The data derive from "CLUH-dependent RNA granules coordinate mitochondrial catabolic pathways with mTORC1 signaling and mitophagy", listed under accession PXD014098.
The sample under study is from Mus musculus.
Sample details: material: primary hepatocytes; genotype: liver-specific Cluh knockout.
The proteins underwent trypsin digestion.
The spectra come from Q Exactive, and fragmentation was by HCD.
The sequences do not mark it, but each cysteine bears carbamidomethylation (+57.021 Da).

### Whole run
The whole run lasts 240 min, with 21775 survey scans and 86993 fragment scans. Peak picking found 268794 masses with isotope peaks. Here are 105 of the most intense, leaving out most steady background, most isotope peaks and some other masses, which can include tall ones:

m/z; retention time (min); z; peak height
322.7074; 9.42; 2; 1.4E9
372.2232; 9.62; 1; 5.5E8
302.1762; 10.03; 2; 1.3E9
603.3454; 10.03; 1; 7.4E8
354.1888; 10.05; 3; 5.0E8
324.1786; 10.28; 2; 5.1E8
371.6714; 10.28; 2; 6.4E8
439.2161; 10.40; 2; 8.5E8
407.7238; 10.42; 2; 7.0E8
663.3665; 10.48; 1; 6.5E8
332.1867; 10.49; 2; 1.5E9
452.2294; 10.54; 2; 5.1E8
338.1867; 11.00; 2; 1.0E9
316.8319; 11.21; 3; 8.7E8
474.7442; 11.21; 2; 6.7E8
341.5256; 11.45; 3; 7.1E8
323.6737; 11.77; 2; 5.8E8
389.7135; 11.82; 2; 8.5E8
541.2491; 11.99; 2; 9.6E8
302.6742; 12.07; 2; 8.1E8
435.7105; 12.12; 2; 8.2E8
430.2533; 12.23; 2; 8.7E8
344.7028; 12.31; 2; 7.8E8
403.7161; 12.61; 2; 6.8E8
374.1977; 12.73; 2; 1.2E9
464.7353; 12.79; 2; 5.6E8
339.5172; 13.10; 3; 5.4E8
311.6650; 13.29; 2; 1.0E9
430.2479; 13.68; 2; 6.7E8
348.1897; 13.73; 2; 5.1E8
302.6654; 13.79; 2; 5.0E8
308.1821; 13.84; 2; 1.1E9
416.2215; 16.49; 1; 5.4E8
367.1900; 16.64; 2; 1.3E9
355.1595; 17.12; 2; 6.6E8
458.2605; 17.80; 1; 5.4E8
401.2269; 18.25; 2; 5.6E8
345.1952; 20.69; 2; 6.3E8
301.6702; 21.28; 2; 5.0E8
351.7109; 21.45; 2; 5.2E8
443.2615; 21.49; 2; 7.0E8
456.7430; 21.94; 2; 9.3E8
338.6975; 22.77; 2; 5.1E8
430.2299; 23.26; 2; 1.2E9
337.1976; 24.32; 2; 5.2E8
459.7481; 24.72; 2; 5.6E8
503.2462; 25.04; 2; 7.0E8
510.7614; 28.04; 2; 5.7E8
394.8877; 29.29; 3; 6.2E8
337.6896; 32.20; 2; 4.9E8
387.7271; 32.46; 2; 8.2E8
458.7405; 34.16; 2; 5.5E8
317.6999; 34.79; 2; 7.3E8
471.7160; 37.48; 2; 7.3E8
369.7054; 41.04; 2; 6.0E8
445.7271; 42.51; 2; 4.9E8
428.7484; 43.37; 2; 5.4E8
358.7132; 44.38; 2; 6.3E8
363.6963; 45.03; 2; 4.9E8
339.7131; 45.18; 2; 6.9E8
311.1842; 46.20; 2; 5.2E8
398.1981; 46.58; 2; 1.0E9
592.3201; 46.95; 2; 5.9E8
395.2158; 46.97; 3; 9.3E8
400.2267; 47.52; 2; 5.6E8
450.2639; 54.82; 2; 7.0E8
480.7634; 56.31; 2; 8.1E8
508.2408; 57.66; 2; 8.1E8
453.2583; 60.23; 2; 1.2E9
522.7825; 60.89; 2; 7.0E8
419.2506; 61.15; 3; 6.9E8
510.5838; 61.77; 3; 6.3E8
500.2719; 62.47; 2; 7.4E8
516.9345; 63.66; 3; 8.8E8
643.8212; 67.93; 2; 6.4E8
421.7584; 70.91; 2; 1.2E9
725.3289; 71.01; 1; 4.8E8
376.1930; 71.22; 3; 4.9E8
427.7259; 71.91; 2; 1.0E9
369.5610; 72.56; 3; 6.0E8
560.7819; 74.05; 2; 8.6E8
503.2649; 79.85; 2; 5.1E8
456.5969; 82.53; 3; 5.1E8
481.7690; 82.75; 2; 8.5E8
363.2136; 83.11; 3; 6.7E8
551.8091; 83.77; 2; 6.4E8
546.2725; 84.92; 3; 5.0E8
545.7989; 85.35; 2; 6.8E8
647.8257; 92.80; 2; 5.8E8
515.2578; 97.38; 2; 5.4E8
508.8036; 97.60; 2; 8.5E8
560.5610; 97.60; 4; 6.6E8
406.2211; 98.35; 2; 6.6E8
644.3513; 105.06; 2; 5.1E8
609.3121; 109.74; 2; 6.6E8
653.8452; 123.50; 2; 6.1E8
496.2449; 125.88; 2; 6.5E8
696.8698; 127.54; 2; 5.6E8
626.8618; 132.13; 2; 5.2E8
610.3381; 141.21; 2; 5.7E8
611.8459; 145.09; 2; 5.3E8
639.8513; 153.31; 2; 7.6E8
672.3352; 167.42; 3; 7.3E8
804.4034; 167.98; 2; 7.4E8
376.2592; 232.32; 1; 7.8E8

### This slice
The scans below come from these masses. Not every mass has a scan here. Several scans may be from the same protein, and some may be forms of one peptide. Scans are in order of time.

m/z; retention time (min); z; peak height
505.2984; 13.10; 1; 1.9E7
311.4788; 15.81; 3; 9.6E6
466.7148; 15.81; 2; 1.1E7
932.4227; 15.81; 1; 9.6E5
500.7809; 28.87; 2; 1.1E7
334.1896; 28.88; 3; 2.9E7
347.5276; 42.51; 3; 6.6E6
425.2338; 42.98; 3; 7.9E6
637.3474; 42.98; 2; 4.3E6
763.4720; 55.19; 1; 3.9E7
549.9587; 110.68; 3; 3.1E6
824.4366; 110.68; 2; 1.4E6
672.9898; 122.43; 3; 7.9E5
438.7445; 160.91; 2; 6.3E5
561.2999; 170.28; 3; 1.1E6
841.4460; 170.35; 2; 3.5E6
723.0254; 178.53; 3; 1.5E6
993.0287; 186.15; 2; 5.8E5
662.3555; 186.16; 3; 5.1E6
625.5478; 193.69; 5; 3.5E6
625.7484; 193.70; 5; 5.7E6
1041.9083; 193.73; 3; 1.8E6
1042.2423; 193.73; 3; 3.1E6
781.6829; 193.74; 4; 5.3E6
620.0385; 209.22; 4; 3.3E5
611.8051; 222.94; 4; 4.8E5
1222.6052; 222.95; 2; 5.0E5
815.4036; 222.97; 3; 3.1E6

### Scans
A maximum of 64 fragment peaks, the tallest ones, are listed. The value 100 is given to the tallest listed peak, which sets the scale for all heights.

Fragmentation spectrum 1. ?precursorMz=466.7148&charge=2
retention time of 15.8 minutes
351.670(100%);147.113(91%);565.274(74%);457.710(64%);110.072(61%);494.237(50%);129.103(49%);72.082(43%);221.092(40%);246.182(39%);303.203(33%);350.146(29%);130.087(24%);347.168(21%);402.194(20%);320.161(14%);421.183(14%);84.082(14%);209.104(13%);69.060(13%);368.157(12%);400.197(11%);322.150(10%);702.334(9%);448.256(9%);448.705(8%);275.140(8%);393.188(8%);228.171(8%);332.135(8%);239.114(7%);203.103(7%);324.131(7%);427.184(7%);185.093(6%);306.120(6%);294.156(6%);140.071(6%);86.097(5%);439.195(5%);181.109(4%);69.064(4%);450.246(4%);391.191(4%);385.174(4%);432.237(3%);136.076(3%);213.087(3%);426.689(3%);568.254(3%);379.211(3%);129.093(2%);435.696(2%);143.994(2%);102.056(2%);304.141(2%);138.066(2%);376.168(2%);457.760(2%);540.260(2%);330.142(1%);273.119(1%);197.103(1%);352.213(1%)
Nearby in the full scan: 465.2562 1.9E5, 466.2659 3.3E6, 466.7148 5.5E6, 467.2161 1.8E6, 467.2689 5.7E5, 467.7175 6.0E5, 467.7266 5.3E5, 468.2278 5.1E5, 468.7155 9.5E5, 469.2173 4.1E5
Shortlist:
1. ETHAFGRD, 0.99
Annotated peaks:
102.056: a1
110.072: immonium H
181.109: HA-CO internal
203.103: a2
209.104: HA internal
213.087: b2-H2O
239.114: TH internal
273.119: y2-NH3
330.142: y3-NH3
347.168: y3
350.146: b3-H2O
351.670: y6++
368.157: b3
391.191: b7-H2O++
393.188: y7-H2O++
400.197: b7++
402.194: y7++
421.183: b4-H2O
432.237: AFGR internal
439.195: b4
457.710: parent-H2O++
494.237: y4
565.274: y5
568.254: b5-H2O
702.334: y6

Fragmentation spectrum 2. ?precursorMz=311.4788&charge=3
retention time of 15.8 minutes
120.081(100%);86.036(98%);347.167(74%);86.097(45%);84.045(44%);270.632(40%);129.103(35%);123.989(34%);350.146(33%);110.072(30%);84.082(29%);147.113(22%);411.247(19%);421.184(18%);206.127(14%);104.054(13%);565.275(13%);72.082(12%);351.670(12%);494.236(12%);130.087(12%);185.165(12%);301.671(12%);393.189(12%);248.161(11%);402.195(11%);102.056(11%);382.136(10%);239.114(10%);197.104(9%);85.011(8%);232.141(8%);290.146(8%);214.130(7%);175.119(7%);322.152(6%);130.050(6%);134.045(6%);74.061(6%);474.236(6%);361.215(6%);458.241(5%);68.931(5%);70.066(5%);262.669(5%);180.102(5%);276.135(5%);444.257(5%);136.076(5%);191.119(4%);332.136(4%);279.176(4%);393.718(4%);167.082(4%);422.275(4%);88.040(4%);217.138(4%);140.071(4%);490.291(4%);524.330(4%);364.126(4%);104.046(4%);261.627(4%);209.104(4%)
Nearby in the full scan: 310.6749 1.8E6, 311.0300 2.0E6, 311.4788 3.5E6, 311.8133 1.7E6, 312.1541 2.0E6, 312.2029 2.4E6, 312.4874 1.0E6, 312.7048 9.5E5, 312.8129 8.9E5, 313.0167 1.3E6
The same neutral mass as scan 1, at another charge and at about the same time. The peaks in common include scan 1's y3, y4, y5, y6++ and y7++.
Shortlist:
1. ETHAFGRD, 0.99
Annotated peaks:
74.061: immonium T
84.045: immonium E-H2O
88.040: immonium D
102.056: a1
110.072: immonium H
120.081: immonium F
134.045: y1
276.135: AFG internal
290.146: y2
347.167: y3
350.146: b3-H2O
351.670: y6++
393.189: y7-H2O++
402.195: y7++
421.184: b4-H2O
494.236: y4
565.275: y5

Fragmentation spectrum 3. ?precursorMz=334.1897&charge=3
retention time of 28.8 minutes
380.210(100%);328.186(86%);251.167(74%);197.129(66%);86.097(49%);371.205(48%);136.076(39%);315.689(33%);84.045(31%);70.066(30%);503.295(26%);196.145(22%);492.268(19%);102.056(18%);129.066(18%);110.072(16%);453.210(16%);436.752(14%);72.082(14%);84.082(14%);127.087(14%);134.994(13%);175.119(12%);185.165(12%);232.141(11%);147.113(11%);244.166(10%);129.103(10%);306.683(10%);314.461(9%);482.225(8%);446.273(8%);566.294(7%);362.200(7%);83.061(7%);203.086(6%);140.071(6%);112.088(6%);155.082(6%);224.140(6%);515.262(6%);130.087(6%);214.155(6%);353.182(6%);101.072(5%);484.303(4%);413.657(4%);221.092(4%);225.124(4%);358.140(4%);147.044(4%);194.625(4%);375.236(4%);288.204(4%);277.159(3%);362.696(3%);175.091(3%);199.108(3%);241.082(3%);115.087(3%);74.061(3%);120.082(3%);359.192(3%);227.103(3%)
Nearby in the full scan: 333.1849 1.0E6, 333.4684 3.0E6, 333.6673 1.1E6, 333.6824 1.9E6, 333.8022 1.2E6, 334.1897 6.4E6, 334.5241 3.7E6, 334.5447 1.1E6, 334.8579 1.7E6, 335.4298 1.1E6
Shortlist:
1. QIEELRGR, 0.99
Annotated peaks:
84.045: immonium E-H2O
86.097: immonium L/I
101.072: a1
102.056: immonium E
112.088: immonium R-NH3
175.119: y1
194.625: y3++
214.155: a2
224.140: b2-H2O
225.124: b2-NH3
232.141: y2
251.167: y4++
306.683: y5-H2O++
315.689: y5++
328.186: parent-H2O+++
353.182: b3-H2O
371.205: y6-H2O++
380.210: y6++
436.752: y7++
482.225: b4-H2O
484.303: y4-NH3

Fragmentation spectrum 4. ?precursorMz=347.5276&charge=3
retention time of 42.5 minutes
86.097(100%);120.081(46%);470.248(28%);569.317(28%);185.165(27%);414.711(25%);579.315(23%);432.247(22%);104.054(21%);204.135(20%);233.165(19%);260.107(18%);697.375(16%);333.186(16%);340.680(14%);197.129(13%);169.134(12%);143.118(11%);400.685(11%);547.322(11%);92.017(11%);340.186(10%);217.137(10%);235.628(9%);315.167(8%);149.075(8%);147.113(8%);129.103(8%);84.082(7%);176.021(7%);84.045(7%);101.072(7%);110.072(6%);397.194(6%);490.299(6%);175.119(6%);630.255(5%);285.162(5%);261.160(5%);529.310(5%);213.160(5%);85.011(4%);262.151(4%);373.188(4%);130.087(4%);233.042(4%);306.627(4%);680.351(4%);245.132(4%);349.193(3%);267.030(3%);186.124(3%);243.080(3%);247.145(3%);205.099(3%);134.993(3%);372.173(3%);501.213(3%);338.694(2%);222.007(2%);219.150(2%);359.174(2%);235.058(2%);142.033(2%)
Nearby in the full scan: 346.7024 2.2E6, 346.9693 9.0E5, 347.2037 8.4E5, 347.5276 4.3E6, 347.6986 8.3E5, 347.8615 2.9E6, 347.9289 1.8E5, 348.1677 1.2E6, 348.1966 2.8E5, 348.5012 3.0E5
Shortlist:
1. VLMQVHASR, 0.99
Annotated peaks:
84.045: immonium Q-NH3
86.097: immonium L/I
101.072: immonium Q
104.054: immonium M
110.072: immonium H
175.119: y1
185.165: a2
213.160: b2
217.137: LM-CO internal
235.628: y4++
245.132: LM internal
260.107: MQ internal
262.151: y2
285.162: y5++
333.186: y3
340.186: y6-H2O++
340.680: y6-NH3++
349.193: y6++
359.174: MQV internal
373.188: LMQ internal
414.711: y7++
470.248: y4
569.317: y5
680.351: y6-NH3
697.375: y6

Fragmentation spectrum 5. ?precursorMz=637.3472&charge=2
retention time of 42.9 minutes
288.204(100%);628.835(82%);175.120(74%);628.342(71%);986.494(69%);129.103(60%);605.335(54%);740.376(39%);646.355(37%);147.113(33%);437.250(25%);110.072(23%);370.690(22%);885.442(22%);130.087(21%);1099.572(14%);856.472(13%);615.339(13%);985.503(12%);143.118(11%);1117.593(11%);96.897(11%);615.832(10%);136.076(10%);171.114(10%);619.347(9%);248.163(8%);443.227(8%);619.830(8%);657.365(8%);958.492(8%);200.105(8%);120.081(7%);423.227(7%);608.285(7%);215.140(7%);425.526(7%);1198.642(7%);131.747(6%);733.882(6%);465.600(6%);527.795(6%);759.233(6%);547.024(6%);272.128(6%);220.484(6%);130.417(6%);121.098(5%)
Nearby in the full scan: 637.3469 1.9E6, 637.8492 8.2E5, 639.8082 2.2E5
Shortlist:
1. RLVGSDQETLR, 0.98
Annotated peaks:
175.120: y1
215.140: TL internal
288.204: y2
443.227: b8++
628.342: b6
628.835: parent-NH3++
646.355: y5
885.442: b8
986.494: b9
1099.572: b10
1117.593: y10

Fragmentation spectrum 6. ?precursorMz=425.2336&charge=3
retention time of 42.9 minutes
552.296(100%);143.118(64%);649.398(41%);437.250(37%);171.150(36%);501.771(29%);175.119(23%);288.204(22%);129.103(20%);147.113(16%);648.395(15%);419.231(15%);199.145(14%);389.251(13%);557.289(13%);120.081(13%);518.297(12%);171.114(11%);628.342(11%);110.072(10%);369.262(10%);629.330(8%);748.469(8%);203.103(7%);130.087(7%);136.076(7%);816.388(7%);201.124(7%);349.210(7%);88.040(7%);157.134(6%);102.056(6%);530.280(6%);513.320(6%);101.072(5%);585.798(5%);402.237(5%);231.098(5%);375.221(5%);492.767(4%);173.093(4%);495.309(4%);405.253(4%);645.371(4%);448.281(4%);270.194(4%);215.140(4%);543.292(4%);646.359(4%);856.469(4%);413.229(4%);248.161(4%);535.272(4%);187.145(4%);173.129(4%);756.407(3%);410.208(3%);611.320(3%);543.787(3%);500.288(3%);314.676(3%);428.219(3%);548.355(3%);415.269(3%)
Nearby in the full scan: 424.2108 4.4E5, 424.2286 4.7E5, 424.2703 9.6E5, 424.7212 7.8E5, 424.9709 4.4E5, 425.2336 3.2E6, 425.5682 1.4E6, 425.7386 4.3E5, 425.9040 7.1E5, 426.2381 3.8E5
Same neutral mass as scan 5, at another charge and at about the same time. Shared peaks include scan 5's b6, y1, y2 and y5.
Shortlist:
1. RLVGSDQETLR, 0.99
Annotated peaks:
88.040: immonium D
101.072: immonium Q
102.056: immonium E
175.119: y1
248.161: b5-H2O++
270.194: b2
288.204: y2
314.676: b6++
369.262: b3
389.251: y3
419.231: parent-H2O+++
495.309: b5-H2O
500.288: y4-H2O
513.320: b5
518.297: y4
611.320: b6-NH3
628.342: b6
629.330: y5-NH3
646.359: y5
756.407: b7

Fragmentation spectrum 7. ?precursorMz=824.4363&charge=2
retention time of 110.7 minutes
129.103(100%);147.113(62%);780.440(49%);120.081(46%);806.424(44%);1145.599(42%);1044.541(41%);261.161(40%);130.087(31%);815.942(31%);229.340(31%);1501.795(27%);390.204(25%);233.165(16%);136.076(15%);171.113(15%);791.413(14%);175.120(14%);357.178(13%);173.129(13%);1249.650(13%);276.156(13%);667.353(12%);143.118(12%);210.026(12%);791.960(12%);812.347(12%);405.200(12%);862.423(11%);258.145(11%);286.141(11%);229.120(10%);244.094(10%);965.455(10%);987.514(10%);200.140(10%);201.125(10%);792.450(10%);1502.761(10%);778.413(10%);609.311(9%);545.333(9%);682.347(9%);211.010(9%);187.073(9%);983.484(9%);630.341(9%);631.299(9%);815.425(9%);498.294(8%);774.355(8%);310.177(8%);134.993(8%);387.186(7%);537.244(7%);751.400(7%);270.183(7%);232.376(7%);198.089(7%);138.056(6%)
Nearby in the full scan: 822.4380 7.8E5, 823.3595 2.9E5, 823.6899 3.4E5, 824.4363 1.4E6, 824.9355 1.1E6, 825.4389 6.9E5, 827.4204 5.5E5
Shortlist:
1. LFELTGVRTPEEEK, 0.99
Annotated peaks:
120.081: immonium F
129.103: y1-H2O
130.087: y1-NH3
147.113: y1
233.165: a2
258.145: y2-H2O
261.161: b2
276.156: y2
387.186: y3-H2O
390.204: b3
405.200: y3
631.299: y5
815.425: parent-H2O++
987.514: y8
1044.541: y9

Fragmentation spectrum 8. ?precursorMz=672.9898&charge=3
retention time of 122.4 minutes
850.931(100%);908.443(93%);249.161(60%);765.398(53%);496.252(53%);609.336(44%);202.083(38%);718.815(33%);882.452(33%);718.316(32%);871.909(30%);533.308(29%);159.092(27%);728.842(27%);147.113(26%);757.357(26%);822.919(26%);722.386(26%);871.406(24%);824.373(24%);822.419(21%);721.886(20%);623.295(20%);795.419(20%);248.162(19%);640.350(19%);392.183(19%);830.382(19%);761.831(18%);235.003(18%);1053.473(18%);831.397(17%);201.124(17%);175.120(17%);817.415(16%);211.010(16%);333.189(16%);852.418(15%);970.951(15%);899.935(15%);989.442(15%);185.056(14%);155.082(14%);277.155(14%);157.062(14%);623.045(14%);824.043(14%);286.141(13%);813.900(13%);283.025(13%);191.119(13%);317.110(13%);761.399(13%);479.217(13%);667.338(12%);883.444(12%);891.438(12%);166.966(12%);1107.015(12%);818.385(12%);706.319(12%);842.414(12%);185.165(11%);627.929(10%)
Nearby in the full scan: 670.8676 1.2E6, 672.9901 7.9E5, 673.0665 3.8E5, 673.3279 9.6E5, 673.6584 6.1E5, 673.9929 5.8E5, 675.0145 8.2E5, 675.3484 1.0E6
Shortlist:
1. SNDGNSYRLQSWLYASR, 0.99
Annotated peaks:
159.092: immonium W
175.120: y1
185.056: b2-NH3
202.083: b2
249.161: LY-CO internal
277.155: LY internal
317.110: b3
333.189: y3
496.252: y4
609.336: y5
640.350: y10++
721.886: y11++
722.386: y11++ M+1
765.398: y12++
795.419: y6
813.900: y13-NH3++
822.419: y13++
822.919: y13++ M+1
842.414: y14-NH3++
850.931: y14++
882.452: y7
899.935: y15-NH3++
908.443: y15++
989.442: b9-H2O

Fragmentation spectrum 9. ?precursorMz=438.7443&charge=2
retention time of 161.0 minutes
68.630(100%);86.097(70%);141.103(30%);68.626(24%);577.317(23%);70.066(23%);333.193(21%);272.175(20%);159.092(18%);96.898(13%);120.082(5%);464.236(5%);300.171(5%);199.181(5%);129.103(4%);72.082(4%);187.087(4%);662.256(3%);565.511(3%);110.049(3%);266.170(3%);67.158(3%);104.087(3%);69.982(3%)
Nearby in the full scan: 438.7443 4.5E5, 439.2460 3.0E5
Shortlist: not identified

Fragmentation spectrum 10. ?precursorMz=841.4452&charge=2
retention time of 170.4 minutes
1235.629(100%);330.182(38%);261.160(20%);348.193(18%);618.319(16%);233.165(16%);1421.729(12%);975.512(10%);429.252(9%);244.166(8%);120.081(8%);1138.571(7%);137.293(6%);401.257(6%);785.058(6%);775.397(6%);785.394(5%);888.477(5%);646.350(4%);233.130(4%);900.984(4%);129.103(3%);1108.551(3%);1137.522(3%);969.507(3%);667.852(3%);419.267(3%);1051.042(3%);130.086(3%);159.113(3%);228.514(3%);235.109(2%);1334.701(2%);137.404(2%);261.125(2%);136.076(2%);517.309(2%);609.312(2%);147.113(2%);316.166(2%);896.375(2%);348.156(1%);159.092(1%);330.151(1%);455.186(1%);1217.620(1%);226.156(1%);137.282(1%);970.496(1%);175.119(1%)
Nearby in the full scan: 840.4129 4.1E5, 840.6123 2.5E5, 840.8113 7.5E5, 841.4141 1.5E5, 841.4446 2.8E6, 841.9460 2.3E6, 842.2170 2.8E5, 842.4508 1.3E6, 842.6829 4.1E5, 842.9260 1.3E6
Shortlist:
1. IFSVPYSLEELQTR, 0.99
Annotated peaks:
120.081: immonium F
136.076: immonium Y
175.119: y1
233.130: PY-CO internal
233.165: a2
235.109: FS internal
261.125: PY internal
261.160: b2
330.182: b3-H2O
348.156: PYS internal
348.193: b3
429.252: b4-H2O
517.309: y4
609.312: y10-H2O++
618.319: y10++
646.350: y5
667.852: y11++
775.397: y6
888.477: y7
975.512: y8
1138.571: y9
1217.620: y10-H2O
1235.629: y10
1334.701: y11
1421.729: y12

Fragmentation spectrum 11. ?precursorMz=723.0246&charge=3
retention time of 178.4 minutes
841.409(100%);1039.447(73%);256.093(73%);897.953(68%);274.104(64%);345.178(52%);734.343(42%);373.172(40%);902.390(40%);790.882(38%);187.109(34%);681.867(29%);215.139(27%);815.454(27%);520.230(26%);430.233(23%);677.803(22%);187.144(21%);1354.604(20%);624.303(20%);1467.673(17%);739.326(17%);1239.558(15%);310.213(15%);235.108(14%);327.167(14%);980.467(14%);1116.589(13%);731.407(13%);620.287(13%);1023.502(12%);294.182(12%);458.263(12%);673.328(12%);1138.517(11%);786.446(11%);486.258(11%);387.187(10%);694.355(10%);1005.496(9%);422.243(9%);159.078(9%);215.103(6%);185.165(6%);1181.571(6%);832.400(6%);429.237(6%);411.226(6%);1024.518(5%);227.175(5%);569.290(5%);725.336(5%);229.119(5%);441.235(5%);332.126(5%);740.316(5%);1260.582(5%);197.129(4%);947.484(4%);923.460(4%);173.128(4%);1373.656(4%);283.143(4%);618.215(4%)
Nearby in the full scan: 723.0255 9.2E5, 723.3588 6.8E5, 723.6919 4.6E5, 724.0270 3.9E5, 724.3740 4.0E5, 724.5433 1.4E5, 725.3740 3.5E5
Shortlist: no confident match

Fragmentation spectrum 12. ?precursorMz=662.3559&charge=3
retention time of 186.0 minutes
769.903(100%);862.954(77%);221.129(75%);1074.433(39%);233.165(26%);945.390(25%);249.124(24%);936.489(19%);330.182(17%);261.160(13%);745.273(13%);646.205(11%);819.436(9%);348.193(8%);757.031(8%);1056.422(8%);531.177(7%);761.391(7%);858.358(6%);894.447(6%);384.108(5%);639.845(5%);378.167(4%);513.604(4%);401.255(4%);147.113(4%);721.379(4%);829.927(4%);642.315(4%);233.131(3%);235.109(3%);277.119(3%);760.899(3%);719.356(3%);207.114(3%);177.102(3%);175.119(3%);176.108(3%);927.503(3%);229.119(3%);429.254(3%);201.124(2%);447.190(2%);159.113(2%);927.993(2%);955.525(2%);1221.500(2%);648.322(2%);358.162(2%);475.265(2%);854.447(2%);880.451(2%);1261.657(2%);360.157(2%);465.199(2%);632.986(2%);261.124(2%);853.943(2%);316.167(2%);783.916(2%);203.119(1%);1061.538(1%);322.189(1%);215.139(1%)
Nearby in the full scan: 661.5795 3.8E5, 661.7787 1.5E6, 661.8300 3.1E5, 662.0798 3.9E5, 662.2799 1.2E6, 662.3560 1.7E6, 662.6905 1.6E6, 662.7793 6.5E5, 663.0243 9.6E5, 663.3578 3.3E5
Relative to scan 10, this peptide measures about 303.17 Da heavier. Shared peaks include that scan's b2, b3 and y1. Moved by the same mass, divided by the ion's charge: scan 10's y10++ to 769.903 (y12++ here), y11++ to 819.436 (y13++ here).
Shortlist:
1. IFSVPYSLEELQTRFR, 0.99
Annotated peaks:
175.119: y1
201.124: SL internal
207.114: FS-CO internal
233.131: PY-CO internal
233.165: a2
235.109: FS internal
261.124: PY internal
261.160: b2
322.189: y2
330.182: b3-H2O
348.193: b3
429.254: b4-H2O
475.265: y7++
639.845: y10++
721.379: y11++
760.899: y12-H2O++
761.391: y12-NH3++
769.903: y12++
819.436: y13++
853.943: y14-H2O++
854.447: y14-NH3++
862.954: y14++
936.489: y15++
1061.538: y8-NH3
1261.657: y10-NH3

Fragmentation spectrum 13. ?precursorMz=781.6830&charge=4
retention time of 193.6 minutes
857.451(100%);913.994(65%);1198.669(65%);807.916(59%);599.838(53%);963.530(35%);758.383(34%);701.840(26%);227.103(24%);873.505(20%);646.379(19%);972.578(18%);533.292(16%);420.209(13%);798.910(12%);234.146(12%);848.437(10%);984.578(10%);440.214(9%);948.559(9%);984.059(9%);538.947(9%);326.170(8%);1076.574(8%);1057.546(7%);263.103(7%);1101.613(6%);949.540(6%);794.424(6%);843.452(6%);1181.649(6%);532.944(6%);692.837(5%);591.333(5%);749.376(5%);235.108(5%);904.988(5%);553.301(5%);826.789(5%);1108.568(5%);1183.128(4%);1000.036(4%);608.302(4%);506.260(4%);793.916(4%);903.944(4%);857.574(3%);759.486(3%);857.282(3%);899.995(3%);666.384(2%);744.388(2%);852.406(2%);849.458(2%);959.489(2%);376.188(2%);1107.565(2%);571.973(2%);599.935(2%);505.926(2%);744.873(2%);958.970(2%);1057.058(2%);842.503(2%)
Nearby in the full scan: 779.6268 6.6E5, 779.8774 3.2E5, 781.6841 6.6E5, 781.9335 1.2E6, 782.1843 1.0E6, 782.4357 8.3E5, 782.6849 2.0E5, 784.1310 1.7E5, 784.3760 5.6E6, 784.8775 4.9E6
Shortlist:
1. EIVEHLSERGHDIVVLVPEVNLLLGESK, 0.99
Annotated peaks:
227.103: PE internal
234.146: y2
326.170: VPE internal
420.209: y4
440.214: PEVN internal
505.926: b13+++
533.292: y5
538.947: b14+++
553.301: PEVNL internal
571.973: b15+++
599.838: y11++
608.302: b5
646.379: y6
666.384: PEVNLL internal
692.837: b12-H2O++
701.840: b12++
749.376: b13-H2O++
758.383: b13++
798.910: b14-H2O++
807.916: b14++
826.789: b22+++
848.437: b15-H2O++
857.451: b15++
873.505: y8
904.988: b16-H2O++
913.994: b16++
963.530: b17++
972.578: y9
1076.574: b19++
1101.613: y10
1181.649: y11-NH3
1183.128: b21++
1198.669: y11

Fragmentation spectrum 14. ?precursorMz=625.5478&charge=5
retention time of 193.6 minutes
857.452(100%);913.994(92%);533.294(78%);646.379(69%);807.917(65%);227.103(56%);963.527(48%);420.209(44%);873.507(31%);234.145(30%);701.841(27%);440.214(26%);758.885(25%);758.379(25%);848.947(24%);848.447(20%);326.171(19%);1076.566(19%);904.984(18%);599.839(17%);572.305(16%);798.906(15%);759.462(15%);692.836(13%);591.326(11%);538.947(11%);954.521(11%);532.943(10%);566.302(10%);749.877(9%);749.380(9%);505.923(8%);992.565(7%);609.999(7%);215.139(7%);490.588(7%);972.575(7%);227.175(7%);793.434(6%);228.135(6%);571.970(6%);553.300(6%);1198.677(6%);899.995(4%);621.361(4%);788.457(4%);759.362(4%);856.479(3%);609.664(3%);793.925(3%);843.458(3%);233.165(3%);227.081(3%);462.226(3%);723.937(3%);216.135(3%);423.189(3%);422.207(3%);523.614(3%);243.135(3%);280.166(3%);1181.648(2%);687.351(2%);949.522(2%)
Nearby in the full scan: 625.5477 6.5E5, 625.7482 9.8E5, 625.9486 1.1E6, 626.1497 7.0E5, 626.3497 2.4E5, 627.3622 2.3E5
Same neutral mass as scan 13, in a different charge state and at about the same time. Recurring here: that scan's y2, y4, y5, y6, y8, y9, y11 and y11++.
Shortlist:
1. EIVEHLSERGHDIVVLVPEVNLLLGESK, 0.99
Annotated peaks:
215.139: a2
216.135: y2-H2O
227.103: PE internal
227.175: LL internal
228.135: NL internal
234.145: y2
243.135: b2
326.171: VPE internal
420.209: y4
440.214: PEVN internal
505.923: b13+++
533.294: y5
538.947: b14+++
553.300: PEVNL internal
571.970: b15+++
591.326: y11-NH3++
599.839: y11++
609.664: b16+++
609.999: b16+++ M+1
646.379: y6
692.836: b12-H2O++
701.841: b12++
749.380: b13-H2O++
749.877: b13-NH3++
758.379: b13++
758.885: b13++ M+1
759.462: y7
798.906: b14-H2O++
807.917: b14++
848.447: b15-H2O++
848.947: b15-H2O++ M+1
856.479: y8-NH3
857.452: b15++
873.507: y8
904.984: b16-H2O++
913.994: b16++
954.521: b17-H2O++
963.527: b17++
972.575: y9
1076.566: b19++
1181.648: y11-NH3
1198.677: y11

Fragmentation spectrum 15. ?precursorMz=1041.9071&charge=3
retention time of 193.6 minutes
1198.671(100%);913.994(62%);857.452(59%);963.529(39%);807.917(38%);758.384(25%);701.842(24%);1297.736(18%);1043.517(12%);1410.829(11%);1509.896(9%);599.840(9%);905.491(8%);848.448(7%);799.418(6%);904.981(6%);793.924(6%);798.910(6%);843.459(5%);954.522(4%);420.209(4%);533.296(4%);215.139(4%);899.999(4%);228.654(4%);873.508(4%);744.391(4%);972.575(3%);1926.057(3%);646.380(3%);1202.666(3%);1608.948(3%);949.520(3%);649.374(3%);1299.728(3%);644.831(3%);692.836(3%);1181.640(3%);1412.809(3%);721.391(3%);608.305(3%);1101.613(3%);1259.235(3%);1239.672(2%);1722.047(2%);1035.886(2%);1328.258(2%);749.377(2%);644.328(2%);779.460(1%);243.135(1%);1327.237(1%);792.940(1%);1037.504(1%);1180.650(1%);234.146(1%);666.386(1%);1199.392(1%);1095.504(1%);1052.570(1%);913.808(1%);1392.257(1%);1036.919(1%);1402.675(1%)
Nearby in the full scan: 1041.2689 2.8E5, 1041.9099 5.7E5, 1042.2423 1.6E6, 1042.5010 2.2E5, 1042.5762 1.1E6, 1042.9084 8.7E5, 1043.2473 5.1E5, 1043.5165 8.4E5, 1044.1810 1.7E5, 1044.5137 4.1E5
Same neutral mass as scan 14, in a different charge state and at about the same time. Recurring here: that scan's y2, y4, y5, y6, y8, y9, y11 and y11++.
Shortlist:
1. EIVEHLSERGHDIVVLVPEVNLLLGESK, 0.99
Annotated peaks:
215.139: a2
234.146: y2
243.135: b2
420.209: y4
533.296: y5
599.840: y11++
608.305: b5
644.328: b11++
646.380: y6
649.374: y12++
666.386: PEVNLL internal
692.836: b12-H2O++
701.842: b12++
721.391: b6
749.377: b13-H2O++
758.384: b13++
798.910: b14-H2O++
799.418: b14-H2O++ M+1
807.917: b14++
848.448: b15-H2O++
857.452: b15++
873.508: y8
904.981: b16-H2O++
913.994: b16++
954.522: b17-H2O++
963.529: b17++
972.575: y9
1101.613: y10
1180.650: y11-H2O
1181.640: y11-NH3
1198.671: y11
1239.672: b22++
1297.736: y12
1327.237: y24++
1402.675: b12
1410.829: y13
1509.896: y14
1722.047: y16
1926.057: b17

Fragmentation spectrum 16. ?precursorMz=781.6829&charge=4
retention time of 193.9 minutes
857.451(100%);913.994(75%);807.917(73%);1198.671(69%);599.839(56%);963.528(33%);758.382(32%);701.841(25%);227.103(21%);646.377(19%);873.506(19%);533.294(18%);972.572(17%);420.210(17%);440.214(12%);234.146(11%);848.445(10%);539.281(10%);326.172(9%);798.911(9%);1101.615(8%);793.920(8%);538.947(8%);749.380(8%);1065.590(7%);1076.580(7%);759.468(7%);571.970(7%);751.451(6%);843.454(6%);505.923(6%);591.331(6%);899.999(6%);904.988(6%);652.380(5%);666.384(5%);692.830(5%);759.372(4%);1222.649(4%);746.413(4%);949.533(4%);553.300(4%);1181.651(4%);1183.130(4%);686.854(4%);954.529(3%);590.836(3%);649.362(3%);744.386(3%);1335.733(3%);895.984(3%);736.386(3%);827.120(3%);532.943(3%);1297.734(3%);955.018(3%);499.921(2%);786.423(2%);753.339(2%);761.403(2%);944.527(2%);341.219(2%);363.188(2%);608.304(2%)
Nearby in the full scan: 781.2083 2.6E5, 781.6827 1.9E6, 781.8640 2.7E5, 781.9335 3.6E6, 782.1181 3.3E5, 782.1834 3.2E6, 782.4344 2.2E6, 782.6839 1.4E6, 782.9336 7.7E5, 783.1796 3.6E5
Same neutral mass as scan 14, in a different charge state and at about the same time. The peaks in common include that scan's y4, y5, y6, y7, y8, y9, y11 and y11++.
Shortlist:
1. EIVEHLSERGHDIVVLVPEVNLLLGESK, 0.99
Annotated peaks:
227.103: PE internal
234.146: y2
326.172: VPE internal
341.219: NLL internal
363.188: y3
420.210: y4
440.214: PEVN internal
505.923: b13+++
533.294: y5
538.947: b14+++
539.281: b14+++ M+1
553.300: PEVNL internal
571.970: b15+++
590.836: y11-H2O++
591.331: y11-NH3++
599.839: y11++
608.304: b5
646.377: y6
666.384: PEVNLL internal
692.830: b12-H2O++
701.841: b12++
749.380: b13-H2O++
758.382: b13++
759.468: y7
798.911: b14-H2O++
807.917: b14++
848.445: b15-H2O++
857.451: b15++
873.506: y8
904.988: b16-H2O++
913.994: b16++
954.529: b17-H2O++
955.018: b17-NH3++
963.528: b17++
972.572: y9
1076.580: b19++
1101.615: y10
1181.651: y11-NH3
1183.130: b21++
1198.671: y11
1297.734: y12

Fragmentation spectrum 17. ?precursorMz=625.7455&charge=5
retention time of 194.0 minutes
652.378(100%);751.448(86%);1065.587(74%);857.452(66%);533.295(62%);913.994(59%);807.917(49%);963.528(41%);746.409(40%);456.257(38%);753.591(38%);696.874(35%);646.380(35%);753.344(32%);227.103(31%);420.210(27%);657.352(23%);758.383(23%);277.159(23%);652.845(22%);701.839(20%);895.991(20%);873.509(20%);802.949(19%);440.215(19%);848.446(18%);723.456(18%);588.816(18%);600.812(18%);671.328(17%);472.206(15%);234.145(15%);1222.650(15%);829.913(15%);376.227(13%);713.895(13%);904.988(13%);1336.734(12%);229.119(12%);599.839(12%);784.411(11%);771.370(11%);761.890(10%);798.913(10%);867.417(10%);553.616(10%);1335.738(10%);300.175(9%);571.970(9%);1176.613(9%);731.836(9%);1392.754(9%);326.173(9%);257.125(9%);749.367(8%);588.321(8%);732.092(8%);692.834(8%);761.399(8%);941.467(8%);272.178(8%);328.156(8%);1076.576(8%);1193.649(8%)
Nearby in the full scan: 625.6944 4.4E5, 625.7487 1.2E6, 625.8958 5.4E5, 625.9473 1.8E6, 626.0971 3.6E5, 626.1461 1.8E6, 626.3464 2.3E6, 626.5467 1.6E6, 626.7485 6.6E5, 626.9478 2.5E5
Shortlist:
1. EIVEHLSERGHDIVVLVPEVNLLLGESK selected as M+1, 0.90
Annotated peaks:
234.145: y2
326.173: VPE internal
420.210: y4
440.215: PEVN internal
533.295: y5
571.970: b15+++
599.839: y11++
646.380: y6
692.834: b12-H2O++
701.839: b12++
758.383: b13++
798.913: b14-H2O++
807.917: b14++
848.446: b15-H2O++
857.452: b15++
873.509: y8
904.988: b16-H2O++
913.994: b16++
963.528: b17++
1076.576: b19++
1193.649: y22-NH3++

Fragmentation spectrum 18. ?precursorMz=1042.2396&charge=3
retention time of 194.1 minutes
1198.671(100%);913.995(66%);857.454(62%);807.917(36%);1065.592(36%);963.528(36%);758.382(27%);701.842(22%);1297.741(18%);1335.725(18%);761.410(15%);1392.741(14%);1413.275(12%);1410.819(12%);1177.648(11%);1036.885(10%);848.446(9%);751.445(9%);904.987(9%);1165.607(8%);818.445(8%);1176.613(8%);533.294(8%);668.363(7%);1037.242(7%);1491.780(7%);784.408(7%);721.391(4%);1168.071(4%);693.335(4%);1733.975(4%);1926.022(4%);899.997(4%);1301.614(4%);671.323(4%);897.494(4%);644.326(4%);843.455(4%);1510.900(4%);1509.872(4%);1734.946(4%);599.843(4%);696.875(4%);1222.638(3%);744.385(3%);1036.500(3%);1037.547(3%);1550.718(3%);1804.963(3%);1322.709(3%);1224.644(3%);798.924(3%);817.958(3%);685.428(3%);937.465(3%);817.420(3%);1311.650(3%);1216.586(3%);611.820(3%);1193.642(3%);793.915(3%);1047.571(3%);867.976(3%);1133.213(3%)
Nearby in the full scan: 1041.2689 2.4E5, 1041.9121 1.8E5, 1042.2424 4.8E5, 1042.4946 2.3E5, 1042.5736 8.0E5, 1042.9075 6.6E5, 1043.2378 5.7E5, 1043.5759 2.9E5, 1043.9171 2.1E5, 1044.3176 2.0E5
Shortlist:
1. EIVEHLSERGHDIVVLVPEVNLLLGESK selected as M+1, 0.90
Annotated peaks:
533.294: y5
599.843: y11++
644.326: b11++
693.335: b12-NH3++
701.842: b12++
721.391: b6
758.382: b13++
807.917: b14++
848.446: b15-H2O++
857.454: b15++
904.987: b16-H2O++
913.995: b16++
937.465: b8
963.528: b17++
1198.671: y11
1297.741: y12
1410.819: y13

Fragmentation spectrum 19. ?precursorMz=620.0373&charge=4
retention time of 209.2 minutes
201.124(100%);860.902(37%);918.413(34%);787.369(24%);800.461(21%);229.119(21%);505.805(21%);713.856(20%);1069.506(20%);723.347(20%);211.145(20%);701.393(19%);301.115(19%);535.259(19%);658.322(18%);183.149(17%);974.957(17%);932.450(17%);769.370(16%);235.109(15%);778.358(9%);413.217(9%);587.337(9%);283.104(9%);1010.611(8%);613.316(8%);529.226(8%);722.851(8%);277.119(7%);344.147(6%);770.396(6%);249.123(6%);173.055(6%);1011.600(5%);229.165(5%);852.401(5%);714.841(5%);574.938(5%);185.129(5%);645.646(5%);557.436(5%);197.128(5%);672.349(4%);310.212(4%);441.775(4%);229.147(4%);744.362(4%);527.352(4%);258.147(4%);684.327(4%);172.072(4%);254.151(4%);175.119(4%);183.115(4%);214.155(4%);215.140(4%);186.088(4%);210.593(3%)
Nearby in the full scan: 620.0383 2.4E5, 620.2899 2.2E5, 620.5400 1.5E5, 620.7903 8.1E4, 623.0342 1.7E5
Shortlist:
1. DLDGQLDFEEFVHYLQDHEK, 0.99
Annotated peaks:
173.055: DG internal
186.088: GQ internal
201.124: a2
229.119: b2
249.123: FE-CO internal
258.147: y2-H2O
277.119: FE internal
301.115: DGQ internal
344.147: b3
413.217: y3
529.226: b5
535.259: y8++
658.322: y10++
722.851: y11++
778.358: y12-H2O++
787.369: y12++
852.401: y13-NH3++
860.902: y13++
918.413: y14++
932.450: y7
974.957: y15++
1069.506: y8

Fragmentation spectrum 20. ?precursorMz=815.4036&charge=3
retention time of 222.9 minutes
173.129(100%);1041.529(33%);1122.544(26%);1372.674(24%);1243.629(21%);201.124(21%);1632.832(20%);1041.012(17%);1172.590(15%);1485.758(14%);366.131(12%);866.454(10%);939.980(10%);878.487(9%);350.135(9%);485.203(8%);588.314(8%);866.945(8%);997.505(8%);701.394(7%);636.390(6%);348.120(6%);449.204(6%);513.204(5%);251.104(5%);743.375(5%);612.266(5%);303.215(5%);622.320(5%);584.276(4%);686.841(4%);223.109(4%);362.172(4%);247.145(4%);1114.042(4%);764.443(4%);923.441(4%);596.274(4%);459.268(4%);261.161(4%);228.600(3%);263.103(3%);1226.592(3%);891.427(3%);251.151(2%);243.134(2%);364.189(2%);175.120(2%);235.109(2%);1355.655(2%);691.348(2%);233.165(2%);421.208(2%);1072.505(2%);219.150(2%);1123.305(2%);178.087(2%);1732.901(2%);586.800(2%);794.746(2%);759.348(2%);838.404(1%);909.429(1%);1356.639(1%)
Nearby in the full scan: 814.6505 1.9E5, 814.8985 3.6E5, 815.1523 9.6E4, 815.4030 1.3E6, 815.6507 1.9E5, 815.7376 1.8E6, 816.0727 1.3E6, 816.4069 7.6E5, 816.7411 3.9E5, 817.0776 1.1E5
Shortlist:
1. SIYSDFVFLEAMYNQGYIRK, 0.99
Annotated peaks:
173.129: a2
201.124: b2
219.150: FV-CO internal
223.109: YS-CO internal
233.165: FL-CO internal
235.109: DF-CO internal
243.134: LE internal
247.145: FV internal
251.104: YS internal
261.161: FL internal
263.103: DF internal
303.215: y2
348.120: YSD-H2O internal
350.135: SDF internal
362.172: DFV internal
364.189: b3
366.131: YSD internal
449.204: SDFV internal
586.800: y9++
622.320: y10++
636.390: y5
686.841: y11++
743.375: y12++
764.443: y6
866.454: y14++
878.487: y7
939.980: y15++
997.505: y16++
1041.012: y17++
1114.042: y18-NH3++
1122.544: y18++
1172.590: y9
1226.592: y10-NH3
1243.629: y10
1355.655: y11-NH3
1372.674: y11
1485.758: y12
1632.832: y13

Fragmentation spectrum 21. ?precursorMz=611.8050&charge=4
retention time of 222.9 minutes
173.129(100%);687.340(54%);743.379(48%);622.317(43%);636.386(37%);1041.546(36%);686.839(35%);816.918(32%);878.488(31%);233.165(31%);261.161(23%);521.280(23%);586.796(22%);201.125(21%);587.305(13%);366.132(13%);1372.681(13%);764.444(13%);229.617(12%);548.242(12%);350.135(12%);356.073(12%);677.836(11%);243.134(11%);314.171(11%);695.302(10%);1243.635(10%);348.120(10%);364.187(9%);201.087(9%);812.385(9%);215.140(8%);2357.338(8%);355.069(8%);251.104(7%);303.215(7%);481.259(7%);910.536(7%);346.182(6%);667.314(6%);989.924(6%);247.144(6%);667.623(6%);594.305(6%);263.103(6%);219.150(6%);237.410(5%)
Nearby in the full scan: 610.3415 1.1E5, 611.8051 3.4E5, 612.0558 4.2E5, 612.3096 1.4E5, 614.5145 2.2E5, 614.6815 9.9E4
Same neutral mass as scan 20, at another charge and at about the same time. Shared peaks include that scan's y6, y7, y9++, y10, y10++, y11, y11++ and y12++.
Shortlist:
1. SIYSDFVFLEAMYNQGYIRK, 0.99
Annotated peaks:
173.129: a2
201.087: EA internal
201.125: b2
215.140: LE-CO internal
219.150: FV-CO internal
233.165: FL-CO internal
243.134: LE internal
247.144: FV internal
251.104: YS internal
261.161: FL internal
263.103: DF internal
303.215: y2
314.171: LEA internal
346.182: b3-H2O
348.120: YSD-H2O internal
350.135: SDF internal
364.187: b3
366.132: YSD internal
521.280: y8++
548.242: b5-H2O
586.796: y9++
622.317: y10++
636.386: y5
677.836: y11-H2O++
686.839: y11++
687.340: y11++ M+1
695.302: b6-H2O
743.379: y12++
764.444: y6
812.385: b7
816.918: y13++
878.488: y7
1041.546: y8
1243.635: y10
1372.681: y11

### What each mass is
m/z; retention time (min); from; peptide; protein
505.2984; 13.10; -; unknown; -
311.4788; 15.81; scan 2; ETHAFGRD; Ester hydrolase C11orf54 homolog (Q91V76)
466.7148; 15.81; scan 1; ETHAFGRD; Ester hydrolase C11orf54 homolog (Q91V76)
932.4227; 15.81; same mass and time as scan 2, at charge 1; ETHAFGRD; Ester hydrolase C11orf54 homolog (Q91V76)
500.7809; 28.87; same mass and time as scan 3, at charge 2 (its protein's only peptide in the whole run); QIEELRGR; Tmem109 (rests on one peptide)
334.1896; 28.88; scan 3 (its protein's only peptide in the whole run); QIEELRGR; Tmem109 (rests on one peptide)
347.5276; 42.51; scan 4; VLMQVHASR; Slc25a25
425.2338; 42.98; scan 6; RLVGSDQETLR; Slc25a25
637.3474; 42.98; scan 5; RLVGSDQETLR; Slc25a25
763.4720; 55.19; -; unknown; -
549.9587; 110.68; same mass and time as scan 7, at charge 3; LFELTGVRTPEEEK; Lman2l
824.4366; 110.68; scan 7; LFELTGVRTPEEEK; Lman2l
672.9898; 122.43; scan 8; SNDGNSYRLQSWLYASR; Ndufa10
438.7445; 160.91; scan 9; unknown; -
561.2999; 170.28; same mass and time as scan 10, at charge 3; IFSVPYSLEELQTR; Ugt1a6b
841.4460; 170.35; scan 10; IFSVPYSLEELQTR; Ugt1a6b
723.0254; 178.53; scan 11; unknown; -
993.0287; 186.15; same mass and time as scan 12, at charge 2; IFSVPYSLEELQTRFR; Ugt1a6b
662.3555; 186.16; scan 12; IFSVPYSLEELQTRFR; Ugt1a6b
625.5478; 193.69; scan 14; EIVEHLSERGHDIVVLVPEVNLLLGESK; Ugt1a6b
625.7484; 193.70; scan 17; EIVEHLSERGHDIVVLVPEVNLLLGESK selected as M+1; Ugt1a6b
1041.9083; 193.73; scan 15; EIVEHLSERGHDIVVLVPEVNLLLGESK; Ugt1a6b
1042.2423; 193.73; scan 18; EIVEHLSERGHDIVVLVPEVNLLLGESK selected as M+1; Ugt1a6b
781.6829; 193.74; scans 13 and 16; EIVEHLSERGHDIVVLVPEVNLLLGESK; Ugt1a6b
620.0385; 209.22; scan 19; DLDGQLDFEEFVHYLQDHEK; Slc25a25
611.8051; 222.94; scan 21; SIYSDFVFLEAMYNQGYIRK; Ndufa10
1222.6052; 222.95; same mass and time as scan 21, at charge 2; SIYSDFVFLEAMYNQGYIRK; Ndufa10
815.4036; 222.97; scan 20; SIYSDFVFLEAMYNQGYIRK; Ndufa10

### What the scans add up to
- Scans 4, 5, 6 and 19: 3 peptides of Mitochondrial adenyl nucleotide antiporter SLC25A25 (Slc25a25, A2ASZ8). These scans cover residues 62-81, 212-220 and 269-279 of its 469 residues.
- Scans 8, 20 and 21: 2 peptides of NADH dehydrogenase [ubiquinone] 1 alpha subcomplex subunit 10, mitochondrial (Ndufa10, Q99LC3). These scans cover residues 123-139 and 162-181 of its 355 residues.
- Scans 10, 12, 13, 14, 15, 16, 17 and 18: 3 peptides of UDP-glucuronosyltransferase (Ugt1a6b, K9J7B2). These scans cover residues 44-71 and 77-92 of its 531 residues.